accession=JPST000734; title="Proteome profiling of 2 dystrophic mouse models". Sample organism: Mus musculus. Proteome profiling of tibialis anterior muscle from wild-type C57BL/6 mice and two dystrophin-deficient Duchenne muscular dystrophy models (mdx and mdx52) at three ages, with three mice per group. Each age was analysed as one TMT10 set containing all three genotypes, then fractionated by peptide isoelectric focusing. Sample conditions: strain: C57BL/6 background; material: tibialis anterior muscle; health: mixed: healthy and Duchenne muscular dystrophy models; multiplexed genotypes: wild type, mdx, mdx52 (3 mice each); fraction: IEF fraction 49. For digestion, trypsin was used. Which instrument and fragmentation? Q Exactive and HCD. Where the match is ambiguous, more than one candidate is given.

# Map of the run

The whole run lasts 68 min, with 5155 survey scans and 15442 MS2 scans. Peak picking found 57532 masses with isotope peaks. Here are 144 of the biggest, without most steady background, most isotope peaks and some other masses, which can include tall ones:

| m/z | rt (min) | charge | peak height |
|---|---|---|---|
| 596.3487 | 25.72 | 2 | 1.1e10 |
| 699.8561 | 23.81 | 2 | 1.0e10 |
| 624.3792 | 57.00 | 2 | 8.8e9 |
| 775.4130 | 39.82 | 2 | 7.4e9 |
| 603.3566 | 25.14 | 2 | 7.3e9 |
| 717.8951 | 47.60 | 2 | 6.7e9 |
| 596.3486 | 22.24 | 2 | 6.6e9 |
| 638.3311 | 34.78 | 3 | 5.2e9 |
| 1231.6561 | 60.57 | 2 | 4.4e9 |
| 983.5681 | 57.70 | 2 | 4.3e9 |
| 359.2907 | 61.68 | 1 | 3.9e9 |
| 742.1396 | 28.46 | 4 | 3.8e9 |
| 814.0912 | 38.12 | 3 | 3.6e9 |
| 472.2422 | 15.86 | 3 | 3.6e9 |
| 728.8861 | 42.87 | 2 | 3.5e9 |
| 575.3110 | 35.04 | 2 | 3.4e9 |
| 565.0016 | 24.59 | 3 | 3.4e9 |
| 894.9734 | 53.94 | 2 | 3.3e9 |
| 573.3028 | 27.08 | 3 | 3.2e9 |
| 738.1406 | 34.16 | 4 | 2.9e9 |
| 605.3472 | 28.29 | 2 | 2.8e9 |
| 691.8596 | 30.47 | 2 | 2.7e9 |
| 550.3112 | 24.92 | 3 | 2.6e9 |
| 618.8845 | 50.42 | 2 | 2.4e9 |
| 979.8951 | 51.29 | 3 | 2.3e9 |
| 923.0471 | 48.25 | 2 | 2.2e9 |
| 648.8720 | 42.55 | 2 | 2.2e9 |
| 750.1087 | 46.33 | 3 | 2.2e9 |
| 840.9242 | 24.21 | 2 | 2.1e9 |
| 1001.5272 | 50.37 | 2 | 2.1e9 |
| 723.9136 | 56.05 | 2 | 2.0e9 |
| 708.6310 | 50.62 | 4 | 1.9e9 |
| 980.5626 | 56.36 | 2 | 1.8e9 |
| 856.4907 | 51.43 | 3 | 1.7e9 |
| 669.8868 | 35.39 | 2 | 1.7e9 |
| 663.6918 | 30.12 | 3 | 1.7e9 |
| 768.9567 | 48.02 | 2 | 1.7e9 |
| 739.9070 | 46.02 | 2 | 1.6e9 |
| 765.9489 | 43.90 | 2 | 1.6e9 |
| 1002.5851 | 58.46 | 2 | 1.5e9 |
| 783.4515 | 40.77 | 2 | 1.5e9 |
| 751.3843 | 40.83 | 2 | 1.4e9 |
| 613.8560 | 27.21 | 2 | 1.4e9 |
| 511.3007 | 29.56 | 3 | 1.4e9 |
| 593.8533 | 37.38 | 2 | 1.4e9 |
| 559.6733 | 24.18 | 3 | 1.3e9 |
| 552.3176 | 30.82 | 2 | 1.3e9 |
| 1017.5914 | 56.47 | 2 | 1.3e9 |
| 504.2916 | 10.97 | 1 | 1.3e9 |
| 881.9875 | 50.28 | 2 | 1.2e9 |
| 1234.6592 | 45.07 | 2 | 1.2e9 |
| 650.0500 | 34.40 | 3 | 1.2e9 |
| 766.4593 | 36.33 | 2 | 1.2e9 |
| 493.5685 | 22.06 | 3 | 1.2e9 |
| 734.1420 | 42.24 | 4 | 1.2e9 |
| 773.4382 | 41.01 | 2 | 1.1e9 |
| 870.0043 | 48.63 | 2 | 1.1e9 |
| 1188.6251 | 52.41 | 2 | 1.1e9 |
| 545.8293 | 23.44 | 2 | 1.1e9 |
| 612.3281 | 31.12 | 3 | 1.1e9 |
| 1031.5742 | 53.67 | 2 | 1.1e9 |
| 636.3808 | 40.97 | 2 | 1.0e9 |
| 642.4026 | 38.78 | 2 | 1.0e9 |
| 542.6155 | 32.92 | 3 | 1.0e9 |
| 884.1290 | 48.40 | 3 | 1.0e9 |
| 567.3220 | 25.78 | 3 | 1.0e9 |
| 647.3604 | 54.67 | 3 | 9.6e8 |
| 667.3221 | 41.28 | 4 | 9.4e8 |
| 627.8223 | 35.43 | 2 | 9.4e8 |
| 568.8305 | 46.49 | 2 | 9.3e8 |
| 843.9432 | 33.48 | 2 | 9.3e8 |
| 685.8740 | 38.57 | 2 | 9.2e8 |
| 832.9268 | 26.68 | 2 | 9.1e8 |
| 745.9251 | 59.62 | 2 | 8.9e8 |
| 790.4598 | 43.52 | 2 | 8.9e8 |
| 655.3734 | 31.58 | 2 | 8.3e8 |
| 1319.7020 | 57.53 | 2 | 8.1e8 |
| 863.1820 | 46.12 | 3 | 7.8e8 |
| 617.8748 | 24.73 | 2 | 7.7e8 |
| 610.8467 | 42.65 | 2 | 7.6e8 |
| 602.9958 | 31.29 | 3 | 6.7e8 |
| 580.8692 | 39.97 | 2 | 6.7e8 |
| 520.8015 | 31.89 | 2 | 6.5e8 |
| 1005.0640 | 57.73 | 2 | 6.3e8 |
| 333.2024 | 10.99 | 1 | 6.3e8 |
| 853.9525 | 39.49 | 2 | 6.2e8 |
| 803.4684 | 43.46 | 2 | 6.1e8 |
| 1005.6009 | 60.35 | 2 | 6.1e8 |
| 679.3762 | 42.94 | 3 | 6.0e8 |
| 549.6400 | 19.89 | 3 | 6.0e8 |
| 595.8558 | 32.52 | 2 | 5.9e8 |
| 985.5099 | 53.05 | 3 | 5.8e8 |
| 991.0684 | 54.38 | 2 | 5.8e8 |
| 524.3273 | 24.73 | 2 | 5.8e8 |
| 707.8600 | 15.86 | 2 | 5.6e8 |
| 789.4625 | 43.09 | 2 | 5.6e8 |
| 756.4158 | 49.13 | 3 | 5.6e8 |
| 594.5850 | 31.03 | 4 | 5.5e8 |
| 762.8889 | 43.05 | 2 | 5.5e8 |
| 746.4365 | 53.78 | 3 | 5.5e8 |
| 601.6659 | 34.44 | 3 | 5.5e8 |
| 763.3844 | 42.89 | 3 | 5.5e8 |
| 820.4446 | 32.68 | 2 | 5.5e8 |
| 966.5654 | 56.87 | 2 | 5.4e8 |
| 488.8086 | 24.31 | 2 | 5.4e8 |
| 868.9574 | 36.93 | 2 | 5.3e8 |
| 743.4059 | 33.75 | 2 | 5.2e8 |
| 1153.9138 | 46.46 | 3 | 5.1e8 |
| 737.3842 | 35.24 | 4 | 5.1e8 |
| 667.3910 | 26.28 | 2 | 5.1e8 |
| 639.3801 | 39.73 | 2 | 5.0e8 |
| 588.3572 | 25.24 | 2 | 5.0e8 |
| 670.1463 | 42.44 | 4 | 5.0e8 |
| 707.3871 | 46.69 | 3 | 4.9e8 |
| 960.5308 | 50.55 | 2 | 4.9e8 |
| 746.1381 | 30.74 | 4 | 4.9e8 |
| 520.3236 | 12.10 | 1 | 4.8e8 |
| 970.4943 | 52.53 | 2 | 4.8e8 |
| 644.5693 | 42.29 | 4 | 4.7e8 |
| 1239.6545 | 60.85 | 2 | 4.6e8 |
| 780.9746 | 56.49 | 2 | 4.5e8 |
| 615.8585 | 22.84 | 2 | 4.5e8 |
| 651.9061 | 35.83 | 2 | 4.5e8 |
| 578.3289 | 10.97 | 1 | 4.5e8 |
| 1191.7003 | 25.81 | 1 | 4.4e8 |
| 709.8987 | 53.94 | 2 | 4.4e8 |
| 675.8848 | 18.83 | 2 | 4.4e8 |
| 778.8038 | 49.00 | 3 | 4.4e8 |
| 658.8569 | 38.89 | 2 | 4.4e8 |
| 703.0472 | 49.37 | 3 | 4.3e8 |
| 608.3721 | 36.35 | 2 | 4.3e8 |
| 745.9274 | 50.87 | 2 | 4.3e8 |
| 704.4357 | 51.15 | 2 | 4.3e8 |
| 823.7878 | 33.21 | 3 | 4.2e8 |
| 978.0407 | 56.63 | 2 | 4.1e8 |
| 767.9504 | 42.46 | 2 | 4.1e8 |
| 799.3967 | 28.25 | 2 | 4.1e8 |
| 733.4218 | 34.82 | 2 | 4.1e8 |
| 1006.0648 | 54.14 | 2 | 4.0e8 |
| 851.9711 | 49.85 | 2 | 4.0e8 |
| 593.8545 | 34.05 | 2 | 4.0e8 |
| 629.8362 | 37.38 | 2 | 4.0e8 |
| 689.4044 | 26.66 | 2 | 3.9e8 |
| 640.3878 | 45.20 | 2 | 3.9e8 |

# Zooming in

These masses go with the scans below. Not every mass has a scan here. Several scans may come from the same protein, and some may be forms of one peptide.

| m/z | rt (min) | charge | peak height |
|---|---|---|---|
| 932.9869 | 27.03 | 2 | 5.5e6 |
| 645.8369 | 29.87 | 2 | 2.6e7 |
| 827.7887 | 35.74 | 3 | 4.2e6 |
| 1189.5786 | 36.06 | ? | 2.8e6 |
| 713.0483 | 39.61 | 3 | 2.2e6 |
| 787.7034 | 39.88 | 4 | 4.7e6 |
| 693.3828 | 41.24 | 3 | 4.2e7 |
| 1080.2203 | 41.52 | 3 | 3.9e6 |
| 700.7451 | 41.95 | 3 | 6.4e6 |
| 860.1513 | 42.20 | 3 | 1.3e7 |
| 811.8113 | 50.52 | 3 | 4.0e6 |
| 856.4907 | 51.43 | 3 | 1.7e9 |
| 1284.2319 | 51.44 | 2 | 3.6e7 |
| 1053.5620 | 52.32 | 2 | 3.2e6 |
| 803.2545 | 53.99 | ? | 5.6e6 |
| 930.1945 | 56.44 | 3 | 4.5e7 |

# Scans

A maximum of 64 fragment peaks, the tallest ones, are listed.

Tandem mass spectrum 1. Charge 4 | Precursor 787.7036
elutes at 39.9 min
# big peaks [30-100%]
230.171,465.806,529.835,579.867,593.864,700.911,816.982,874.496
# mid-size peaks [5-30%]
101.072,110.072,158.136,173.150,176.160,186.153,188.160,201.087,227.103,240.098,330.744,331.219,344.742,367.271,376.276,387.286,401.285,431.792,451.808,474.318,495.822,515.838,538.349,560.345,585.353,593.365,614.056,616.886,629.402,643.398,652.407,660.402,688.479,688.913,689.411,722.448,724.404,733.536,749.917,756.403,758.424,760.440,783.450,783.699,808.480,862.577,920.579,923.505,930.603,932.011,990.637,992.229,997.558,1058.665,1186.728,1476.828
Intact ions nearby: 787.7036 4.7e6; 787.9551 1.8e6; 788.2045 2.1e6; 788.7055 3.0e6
Interpreted peaks: 593.864 [b6++] | 230.171 [whole tag] | 816.982 [y10++] | 465.806 [b4++] | 529.835 [b5++] | 700.911 [b8++] | 874.496 [y11++] | 376.276 [y1] | 643.398 [b7++] | 758.424 [b9++] | 495.822 [y4++] | 932.011 [y12++] | 760.440 [y9++] | 367.271 [y2++] | 344.742 [b2++] | 783.450 [p-NH3++++] | 930.603 [b4] | 660.402 [y7++] | 733.536 [y2] | 401.285 [b3++] | 201.087 [int. E[+14.0157]G] | 689.411 [y8++ 13C] | 783.699 [p-NH3++++ 13C] | 688.913 [y8++] | 1058.665 [b5] | 862.577 [y3] | 990.637 [y4] | 688.479 [b2] | 331.219 [b1] | 616.886 [y6++] | 749.917 [b9-NH3++] | 923.505 [y12-NH3++] | 585.353 [b6-NH3++] | 431.792 [y3++] | 560.345 [y5++] | 1186.728 [b6] | 101.072 [imm. Q]
Best hit: [+229.1629]-TK[+229.1629]LEQQVDDLE[+14.0157]GSLEQEK[+229.1629]K[+229.1629]
Reliability: 90%

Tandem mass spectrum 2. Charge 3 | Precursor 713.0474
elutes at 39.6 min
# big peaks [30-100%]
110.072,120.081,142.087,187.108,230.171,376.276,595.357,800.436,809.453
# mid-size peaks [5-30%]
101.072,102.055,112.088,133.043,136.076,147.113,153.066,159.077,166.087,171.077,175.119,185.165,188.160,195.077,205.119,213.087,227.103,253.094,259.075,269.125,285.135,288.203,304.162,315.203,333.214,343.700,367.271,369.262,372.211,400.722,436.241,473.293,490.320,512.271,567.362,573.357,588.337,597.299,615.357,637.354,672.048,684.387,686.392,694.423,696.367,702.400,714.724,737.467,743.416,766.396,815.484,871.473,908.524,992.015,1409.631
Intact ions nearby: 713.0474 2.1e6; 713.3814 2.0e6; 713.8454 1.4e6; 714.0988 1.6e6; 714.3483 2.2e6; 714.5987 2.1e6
Interpreted peaks: 230.171 [whole tag] | 376.276 [y1] | 800.436 [b6] | 490.320 [y2] | 871.473 [b7] | 573.357 [y3-CH4SO] | 615.357 [b3] | 702.400 [y4-CH4SO] | 743.416 [b5] | 101.072 [imm. Q] | 686.392 [b4] | 102.055 [imm. E] | 637.354 [y3] | 766.396 [y4] | 473.293 [y2-NH3] | 815.484 [y5-CH4SO]
Best hit: [+229.1629]-LE[+14.0157]EAGGATSAQIEM[+15.9949]NK[+229.1629]
Reliability: 45%
Competing matches: [+229.1629]-LEE[+14.0157]AGGATSAQIEM[+15.9949]NK[+229.1629] (45%)
The peaks do not settle the modification site.

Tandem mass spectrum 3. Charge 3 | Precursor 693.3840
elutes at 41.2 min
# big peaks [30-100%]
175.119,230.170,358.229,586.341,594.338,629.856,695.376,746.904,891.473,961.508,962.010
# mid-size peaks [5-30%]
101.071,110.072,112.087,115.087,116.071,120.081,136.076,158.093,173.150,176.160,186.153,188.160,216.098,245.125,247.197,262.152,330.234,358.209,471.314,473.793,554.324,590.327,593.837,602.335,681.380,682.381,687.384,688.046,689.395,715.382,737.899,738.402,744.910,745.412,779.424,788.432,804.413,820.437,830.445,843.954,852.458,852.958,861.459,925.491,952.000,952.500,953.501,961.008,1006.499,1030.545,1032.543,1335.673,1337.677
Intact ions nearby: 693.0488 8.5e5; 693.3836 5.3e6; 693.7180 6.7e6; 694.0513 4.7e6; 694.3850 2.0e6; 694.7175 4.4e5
Interpreted peaks: 230.170 [whole tag] | 594.338 [b6++] | 586.341 [b3] | 891.473 [y8] | 358.229 [b1] | 175.119 [y1] | 695.376 [b8++] | 746.904 [y11++] | 629.856 [b7++] | 330.234 [a1] | 471.314 [b2] | 158.093 [y1-NH3] | 682.381 [y10++] | 590.327 [y5] | 852.958 [b11++ 13C] | 216.098 [int. SQ] | 715.382 [b4] | 852.458 [b11++] | 112.087 [imm. R-NH3] | 745.412 [b9++ 13C] | 779.424 [b10-H2O++] | 245.125 [y2-NH3] | 602.335 [int. DEK[+229.1629]] | 744.910 [b9++] | 738.402 [y11-H2O++ 13C] | 689.395 [y6] | 262.152 [y2] | 1006.499 [y9] | 687.384 [p-H2O+++] | 820.437 [y7] | 788.432 [b10++] | 804.413 [y12++] | 737.899 [y11-H2O++] | 358.209 [y3-NH3] | 101.071 [imm. Q]
Best hit: [+229.1629]-QLDEK[+229.1629]DAMVSQLSR
Reliability: 99%

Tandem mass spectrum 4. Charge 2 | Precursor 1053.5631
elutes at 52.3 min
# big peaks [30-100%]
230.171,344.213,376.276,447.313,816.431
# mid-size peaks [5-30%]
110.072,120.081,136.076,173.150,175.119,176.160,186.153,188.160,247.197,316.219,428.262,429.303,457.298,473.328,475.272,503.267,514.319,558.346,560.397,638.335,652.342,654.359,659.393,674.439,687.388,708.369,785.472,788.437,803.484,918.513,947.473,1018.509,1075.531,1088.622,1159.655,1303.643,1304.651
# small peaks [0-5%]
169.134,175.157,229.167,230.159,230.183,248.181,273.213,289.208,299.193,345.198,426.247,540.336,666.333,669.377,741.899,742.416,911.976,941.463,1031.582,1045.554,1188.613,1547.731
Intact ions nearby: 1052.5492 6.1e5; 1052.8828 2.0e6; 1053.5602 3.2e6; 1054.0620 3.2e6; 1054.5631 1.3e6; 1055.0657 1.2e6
Interpreted peaks: 230.171 [whole tag] | 344.213 [b1] | 376.276 [y1] | 447.313 [y2] | 816.431 [b5] | 457.298 [b2] | 687.388 [b4] | 558.346 [b3] | 803.484 [y5] | 429.303 [a2] | 947.473 [b6] | 316.219 [a1] | 674.439 [y4] | 1018.509 [b7] | 1088.622 [y8] | 918.513 [y6] | 560.397 [y3] | 788.437 [a5] | 1304.651 [b10 13C] | 659.393 [a4] | 1075.531 [b8] | 785.472 [y5-H2O] | 1159.655 [y9] | 1303.643 [b10] | 669.377 [b4-H2O] | 540.336 [b3-H2O] | 1188.613 [b9]
Best hit: [+229.1629]-NLTEEMAGLDENIAK[+229.1629]
Reliability: 99%

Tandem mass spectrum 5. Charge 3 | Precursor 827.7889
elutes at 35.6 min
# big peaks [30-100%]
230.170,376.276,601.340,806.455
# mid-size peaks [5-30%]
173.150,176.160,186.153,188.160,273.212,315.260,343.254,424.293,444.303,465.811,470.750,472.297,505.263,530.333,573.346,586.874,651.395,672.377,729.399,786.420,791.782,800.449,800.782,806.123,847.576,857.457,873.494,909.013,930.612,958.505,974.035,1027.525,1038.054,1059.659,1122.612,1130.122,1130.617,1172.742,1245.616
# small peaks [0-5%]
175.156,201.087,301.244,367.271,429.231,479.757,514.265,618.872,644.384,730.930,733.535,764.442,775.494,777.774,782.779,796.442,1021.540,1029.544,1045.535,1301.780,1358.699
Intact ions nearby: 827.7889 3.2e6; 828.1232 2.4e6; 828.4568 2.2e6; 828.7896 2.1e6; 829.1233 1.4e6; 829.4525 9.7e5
Interpreted peaks: 230.170 [whole tag] | 806.455 [p-CH4SO+++] | 601.340 [b3] | 376.276 [y1] | 472.297 [b2] | 343.254 [b1] | 786.420 [b6] | 857.457 [b7] | 315.260 [a1] | 930.612 [y4-CH4SO] | 586.874 [y6-CH4SO++] | 672.377 [b4] | 1059.659 [y5-CH4SO] | 1245.616 [b11] | 729.399 [b5] | 573.346 [a3] | 847.576 [y3] | 958.505 [b8] | 424.293 [y3++] | 444.303 [a2] | 1027.525 [b9-H2O] | 1172.742 [y6-CH4SO] | 733.535 [y2] | 1045.535 [b9] | 618.872 [y6++] | 367.271 [y2++] | 1301.780 [y7-CH4SO] | 1358.699 [b12] | 644.384 [a4]
Best hit: [+229.1629]-LEEAGGATSAQ[+0.9840]IEM[+15.9949]NK[+229.1629]K[+229.1629]
Reliability: 98%

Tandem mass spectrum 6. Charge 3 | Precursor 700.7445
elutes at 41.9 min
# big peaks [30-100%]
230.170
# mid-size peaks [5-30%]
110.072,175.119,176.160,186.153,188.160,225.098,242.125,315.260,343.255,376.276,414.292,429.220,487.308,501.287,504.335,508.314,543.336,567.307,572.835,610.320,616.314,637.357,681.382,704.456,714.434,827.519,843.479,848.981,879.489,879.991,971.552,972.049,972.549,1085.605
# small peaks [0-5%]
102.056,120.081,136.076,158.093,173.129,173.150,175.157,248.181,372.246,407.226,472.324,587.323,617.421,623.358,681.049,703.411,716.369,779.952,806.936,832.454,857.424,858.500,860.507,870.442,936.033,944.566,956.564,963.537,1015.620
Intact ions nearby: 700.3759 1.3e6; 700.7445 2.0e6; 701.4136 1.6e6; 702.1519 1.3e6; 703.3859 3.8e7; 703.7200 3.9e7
Interpreted peaks: 230.170 [whole tag] | 376.276 [y1] | 508.314 [b5++] | 343.255 [b1] | 315.260 [a1] | 879.991 [y11++ 13C] | 1085.605 [y7] | 637.357 [b7++] | 827.519 [y5] | 414.292 [b2] | 879.489 [y11++] | 714.434 [y4] | 543.336 [b3] | 572.835 [b6++] | 956.564 [y6] | 1015.620 [b5] | 617.421 [y3] | 102.056 [imm. E]
Best hit: [+229.1629]-IAEK[+229.1629]DEEID[-18.0106]QLK[+229.1629]
Reliability: 80%
Competing matches: [+229.1629]-IAEK[+229.1629]DEEID[-18.0106]LQK[+229.1629] (10%)
The peaks leave doubt about the order of one residue pair.

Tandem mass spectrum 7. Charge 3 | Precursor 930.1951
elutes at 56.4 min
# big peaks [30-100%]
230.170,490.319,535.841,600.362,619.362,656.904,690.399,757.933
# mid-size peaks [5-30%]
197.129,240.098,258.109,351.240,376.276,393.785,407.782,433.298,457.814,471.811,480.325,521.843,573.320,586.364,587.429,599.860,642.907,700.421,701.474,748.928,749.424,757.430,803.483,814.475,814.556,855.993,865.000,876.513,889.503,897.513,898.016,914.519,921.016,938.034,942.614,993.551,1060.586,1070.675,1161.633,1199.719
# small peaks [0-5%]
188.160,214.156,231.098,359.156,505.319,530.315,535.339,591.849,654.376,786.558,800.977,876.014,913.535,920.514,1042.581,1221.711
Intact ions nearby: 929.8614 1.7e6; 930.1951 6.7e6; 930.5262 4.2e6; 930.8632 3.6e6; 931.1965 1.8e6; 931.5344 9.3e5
Interpreted peaks: 600.362 [b6++] | 757.933 [b9++] | 490.319 [y3] | 690.399 [y5] | 230.170 [whole tag] | 619.362 [y4] | 656.904 [b7++] | 535.841 [b5++] | 803.483 [y6] | 376.276 [y1] | 471.811 [b4++] | 814.475 [b10++] | 433.298 [y2] | 749.424 [b9-NH3++] | 855.993 [b11-H2O++] | 700.421 [b8++] | 942.614 [b4] | 748.928 [b9-H2O++] | 914.519 [y7-NH3] | 407.782 [b3++] | 865.000 [b11++] | 1161.633 [y9] | 993.551 [b13++] | 587.429 [b1] | 1199.719 [b6] | 701.474 [b2] | 1060.586 [y8] | 814.556 [b3] | 921.016 [b12-NH3++] | 351.240 [b2++] | 258.109 [int. QE] | 240.098 [int. QE-H2O] | 1070.675 [b5] | 920.514 [b12-H2O++] | 913.535 [y7-H2O] | 359.156 [int. TEQ] | 231.098 [int. TE] | 786.558 [a3] | 1042.581 [y8-H2O] | 591.849 [b6-NH3++]
Best hit: [+229.1629]-K[+229.1629]NLQQEISDLTEQIAEGGK[+229.1629]
Reliability: 99%

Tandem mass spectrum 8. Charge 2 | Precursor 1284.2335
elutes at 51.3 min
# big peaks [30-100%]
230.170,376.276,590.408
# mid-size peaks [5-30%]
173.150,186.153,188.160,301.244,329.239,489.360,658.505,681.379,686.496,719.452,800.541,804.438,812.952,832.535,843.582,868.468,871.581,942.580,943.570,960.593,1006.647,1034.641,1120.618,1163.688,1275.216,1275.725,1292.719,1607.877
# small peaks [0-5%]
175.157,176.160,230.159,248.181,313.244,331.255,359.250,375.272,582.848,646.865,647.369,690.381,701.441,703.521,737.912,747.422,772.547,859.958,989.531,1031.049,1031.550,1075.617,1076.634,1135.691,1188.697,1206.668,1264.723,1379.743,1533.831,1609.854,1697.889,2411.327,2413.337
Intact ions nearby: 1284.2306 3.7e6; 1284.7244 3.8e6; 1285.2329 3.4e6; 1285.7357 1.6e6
Interpreted peaks: 230.170 [whole tag] | 376.276 [y1] | 590.408 [y3] | 489.360 [y2] | 800.541 [b3] | 960.593 [y6] | 868.468 [b11++] | 686.496 [b2] | 804.438 [b10++] | 719.452 [y4] | 1607.877 [b10] | 329.239 [b1] | 943.570 [y6-NH3] | 301.244 [a1] | 871.581 [b4] | 832.535 [y5] | 1275.725 [p-H2O++ 13C] | 1163.688 [b6] | 942.580 [y6-H2O] | 658.505 [a2] | 843.582 [a4] | 1292.719 [b7] | 1034.641 [b5] | 1006.647 [a5] | 1275.216 [p-H2O++] | 681.379 [b8-H2O++] | 690.381 [b8++] | 701.441 [y4-H2O] | 1075.617 [y7] | 1031.550 [b14-NH3++] | 1031.049 [b14-H2O++] | 859.958 [b11-NH3++] | 359.250 [y1-NH3] | 1135.691 [a6] | 772.547 [a3] | 1188.697 [y8] | 989.531 [b13++] | 1533.831 [y11] | 737.912 [b9-H2O++]
Best hit: [+229.1629]-VK[+229.1629]NAYEESLDQLETLK[+229.1629]
Reliability: 99%

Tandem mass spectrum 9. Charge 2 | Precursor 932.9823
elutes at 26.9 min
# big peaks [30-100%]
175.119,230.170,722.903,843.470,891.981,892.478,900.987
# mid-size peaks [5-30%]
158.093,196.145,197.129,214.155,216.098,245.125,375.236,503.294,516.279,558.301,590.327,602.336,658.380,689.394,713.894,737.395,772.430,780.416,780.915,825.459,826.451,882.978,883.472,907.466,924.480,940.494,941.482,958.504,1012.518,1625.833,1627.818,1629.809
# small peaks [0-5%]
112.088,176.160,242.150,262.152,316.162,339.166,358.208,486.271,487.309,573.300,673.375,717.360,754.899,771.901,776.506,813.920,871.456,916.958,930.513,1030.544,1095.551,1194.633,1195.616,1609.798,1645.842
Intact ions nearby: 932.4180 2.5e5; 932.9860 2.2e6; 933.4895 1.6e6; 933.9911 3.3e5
Against scan 3, this peptide measures about 213.18 Da lighter. Shared peaks include scan 3's y1, y2, y5 and y6.
Interpreted peaks: 843.470 [b5] | 722.903 [y11-CH4SO++] | 900.987 [p-CH4SO++] | 230.170 [whole tag] | 175.119 [y1] | 958.504 [b6] | 941.482 [b6-NH3] | 940.494 [b6-H2O] | 602.336 [int. DEK[+229.1629]] | 245.125 [y2-NH3] | 590.327 [y5] | 158.093 [y1-NH3] | 375.236 [y3] | 772.430 [y7-CH4SO] | 924.480 [p-NH3++] | 214.155 [a2] | 689.394 [y6] | 1012.518 [b7-NH3] | 826.451 [b5-NH3] | 503.294 [y4] | 907.466 [y8] | 262.152 [y2] | 339.166 [b3-H2O] | 242.150 [b2] | 112.088 [imm. R-NH3] | 717.360 [int. DEK[+229.1629]D] | 573.300 [y5-NH3] | 358.208 [y3-NH3] | 673.375 [int. EK[+229.1629]DA] | 930.513 [a6] | 486.271 [y4-NH3] | 754.899 [y11++]
Best hit: QLDEK[+229.1629]DAM[+15.9949]VSQLSR
Reliability: 90%

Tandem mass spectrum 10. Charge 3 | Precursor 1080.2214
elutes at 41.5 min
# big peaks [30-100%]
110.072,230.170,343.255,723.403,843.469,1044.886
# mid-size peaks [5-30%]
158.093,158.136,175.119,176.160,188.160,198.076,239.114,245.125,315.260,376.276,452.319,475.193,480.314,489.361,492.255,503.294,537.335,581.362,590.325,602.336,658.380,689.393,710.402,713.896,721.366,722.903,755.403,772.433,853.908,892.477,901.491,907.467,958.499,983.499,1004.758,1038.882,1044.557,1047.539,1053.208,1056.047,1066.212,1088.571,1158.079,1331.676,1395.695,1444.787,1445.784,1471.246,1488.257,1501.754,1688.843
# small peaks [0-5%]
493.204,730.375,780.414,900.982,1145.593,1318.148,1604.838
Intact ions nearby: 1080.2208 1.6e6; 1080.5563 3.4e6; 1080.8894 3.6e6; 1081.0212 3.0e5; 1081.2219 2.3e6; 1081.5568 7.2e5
Compared with scan 9, this peptide measures about 1373.69 Da heavier. Shared peaks include that scan's y1, y4, y5, y6 and y8.
Interpreted peaks: 230.170 [whole tag] | 343.255 [b1] | 843.469 [y8-CH4SO] | 110.072 [imm. H] | 315.260 [a1] | 480.314 [b2] | 175.119 [y1] | 983.499 [b7] | 710.402 [b4] | 590.325 [y5] | 452.319 [a2] | 581.362 [b3] | 958.499 [y9-CH4SO] | 907.467 [y8] | 158.093 [y1-NH3] | 503.294 [y4] | 602.336 [int. DEK[+229.1629]] | 689.393 [y6] | 492.255 [b7++] | 772.433 [y7-CH4SO] | 1158.079 [b16-NH3++] | 245.125 [y2-NH3]
Best hit: [+229.1629]-LHTESGEFSRQ[+0.9840]LDEK[+229.1629]DAM[+15.9949]VSQLSR
Reliability: 50%
Competing matches: [+229.1629]-LHTESGEFSRQLDEK[+229.1629]DAM[+15.9949]VSQLSR as its M+1 isotope (40%)
Deamidation and a 13C precursor both add about 1 Da.

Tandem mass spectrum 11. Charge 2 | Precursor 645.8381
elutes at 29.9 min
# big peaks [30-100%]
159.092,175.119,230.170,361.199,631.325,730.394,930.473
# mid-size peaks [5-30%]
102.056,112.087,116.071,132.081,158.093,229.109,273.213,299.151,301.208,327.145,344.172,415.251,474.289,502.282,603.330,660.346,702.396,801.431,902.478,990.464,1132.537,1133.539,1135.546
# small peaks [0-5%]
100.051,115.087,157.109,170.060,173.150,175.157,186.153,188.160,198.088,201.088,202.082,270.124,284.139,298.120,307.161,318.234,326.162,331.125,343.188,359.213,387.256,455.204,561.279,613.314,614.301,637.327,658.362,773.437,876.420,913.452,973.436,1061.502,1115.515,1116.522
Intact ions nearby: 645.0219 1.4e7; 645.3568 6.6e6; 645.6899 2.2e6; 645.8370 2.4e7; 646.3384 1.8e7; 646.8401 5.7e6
Interpreted peaks: 361.199 [y2] | 631.325 [b4] | 230.170 [whole tag] | 175.119 [y1] | 730.394 [b5] | 159.092 [imm. W] | 930.473 [b7] | 801.431 [b6] | 344.172 [y2-NH3] | 158.093 [y1-NH3] | 301.208 [b1] | 415.251 [b2] | 603.330 [a4] | 273.213 [a1] | 660.346 [y5] | 502.282 [b3] | 990.464 [y8] | 112.087 [imm. R-NH3] | 902.478 [a7] | 702.396 [a5] | 474.289 [a3] | 102.056 [imm. E] | 876.420 [y7] | 157.109 [y1-H2O] | 613.314 [b4-H2O] | 202.082 [int. NS] | 973.436 [y8-NH3] | 637.327 [p-NH3++] | 343.188 [y2-H2O] | 387.256 [a2] | 331.125 [int. NSE] | 913.452 [b7-NH3] | 773.437 [a6] | 561.279 [y4] | 614.301 [b4-NH3] | 201.088 [int. AQ[+0.9840]]
Best hit: [+229.1629]-ANSEVAQ[+0.9840]WR
Reliability: 99%

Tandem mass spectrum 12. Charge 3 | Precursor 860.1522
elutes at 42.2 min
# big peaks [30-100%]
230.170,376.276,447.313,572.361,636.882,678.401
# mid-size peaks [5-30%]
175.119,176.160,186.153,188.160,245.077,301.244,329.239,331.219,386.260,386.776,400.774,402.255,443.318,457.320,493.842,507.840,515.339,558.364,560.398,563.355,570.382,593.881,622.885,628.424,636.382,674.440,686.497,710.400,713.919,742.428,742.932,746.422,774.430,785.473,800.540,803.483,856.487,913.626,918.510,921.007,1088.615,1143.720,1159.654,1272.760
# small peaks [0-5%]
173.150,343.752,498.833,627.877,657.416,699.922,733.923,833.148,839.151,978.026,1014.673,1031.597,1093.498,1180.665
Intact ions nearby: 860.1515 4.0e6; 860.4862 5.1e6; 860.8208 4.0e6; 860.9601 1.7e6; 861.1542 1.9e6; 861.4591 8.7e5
Compared with scan 4, this peptide measures about 472.32 Da heavier. Shared peaks include scan 4's y1, y2, y3, y4, y5, y6, y8 and y9.
Interpreted peaks: 447.313 [y2] | 230.170 [whole tag] | 636.882 [b7++] | 376.276 [y1] | 572.361 [b6++] | 674.440 [y4] | 560.398 [y3] | 918.510 [y6] | 507.840 [b5++] | 803.483 [y5] | 400.774 [b3++] | 710.400 [b8++] | 457.320 [b4++] | 301.244 [a1] | 785.473 [y5-H2O] | 1088.615 [y8] | 774.430 [b10++] | 329.239 [b1] | 800.540 [b3] | 1272.760 [b7] | 1159.654 [y9] | 913.626 [b4] | 1143.720 [b6] | 245.077 [int. DE] | 563.355 [b6-H2O++] | 686.497 [b2] | 343.752 [b2++] | 1014.673 [b5] | 1031.597 [y7] | 498.833 [b5-H2O++] | 657.416 [y4-NH3] | 627.877 [b7-H2O++]
Best hit: [+229.1629]-VK[+229.1629]NLTEEM[+15.9949]AGLDENIAK[+229.1629]
Reliability: 99%

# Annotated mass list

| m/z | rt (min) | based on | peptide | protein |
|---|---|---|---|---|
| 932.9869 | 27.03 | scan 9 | QLDEK[+229.1629]DAM[+15.9949]VSQLSR | Myh4 |
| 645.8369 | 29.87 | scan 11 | [+229.1629]-ANSEVAQ[+0.9840]WR | Myh4 (or a close relative) |
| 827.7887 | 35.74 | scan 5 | [+229.1629]-LEEAGGATSAQ[+0.9840]IEM[+15.9949]NK[+229.1629]K[+229.1629] | Myh4 (or a close relative) |
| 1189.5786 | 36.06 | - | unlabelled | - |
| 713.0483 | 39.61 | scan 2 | [+229.1629]-LE[+14.0157]EAGGATSAQIEM[+15.9949]NK[+229.1629] (site uncertain) | Myh4 (or a close relative) |
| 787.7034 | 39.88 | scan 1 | [+229.1629]-TK[+229.1629]LEQQVDDLE[+14.0157]GSLEQEK[+229.1629]K[+229.1629] | Myh4 (or a close relative) |
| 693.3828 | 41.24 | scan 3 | [+229.1629]-QLDEK[+229.1629]DAMVSQLSR | Myh4 |
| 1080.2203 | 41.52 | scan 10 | [+229.1629]-LHTESGEFSRQ[+0.9840]LDEK[+229.1629]DAM[+15.9949]VSQLSR (uncertain) | Myh4 |
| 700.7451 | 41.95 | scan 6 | [+229.1629]-IAEK[+229.1629]DEEID[-18.0106]QLK[+229.1629] (uncertain) | Myh4 (or a close relative), if the peptide is right |
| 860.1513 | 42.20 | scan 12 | [+229.1629]-VK[+229.1629]NLTEEM[+15.9949]AGLDENIAK[+229.1629] | Myh4 (or a close relative) |
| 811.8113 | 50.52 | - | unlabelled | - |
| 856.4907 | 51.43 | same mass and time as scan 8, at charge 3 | [+229.1629]-VK[+229.1629]NAYEESLDQLETLK[+229.1629] | Myh4 |
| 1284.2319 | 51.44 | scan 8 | [+229.1629]-VK[+229.1629]NAYEESLDQLETLK[+229.1629] | Myh4 |
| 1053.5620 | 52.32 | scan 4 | [+229.1629]-NLTEEMAGLDENIAK[+229.1629] | Myh4 (or a close relative) |
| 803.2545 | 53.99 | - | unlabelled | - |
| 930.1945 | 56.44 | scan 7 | [+229.1629]-K[+229.1629]NLQQEISDLTEQIAEGGK[+229.1629] | Myh4 (or a close relative) |

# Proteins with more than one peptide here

- Scans 1, 2, 3, 4, 5, 7, 8, 9, 10, 11 and 12: 10 peptides of Myosin-4 (Myh4, Q5SX39). These scans cover residues 979-995, 1029-1047, 1154-1170, 1284-1307, 1368-1376, 1488-1503 and 1507-1525 of its 1939 residues. 7 of the peptides could also come from a close relative. Scan 6 may belong here too.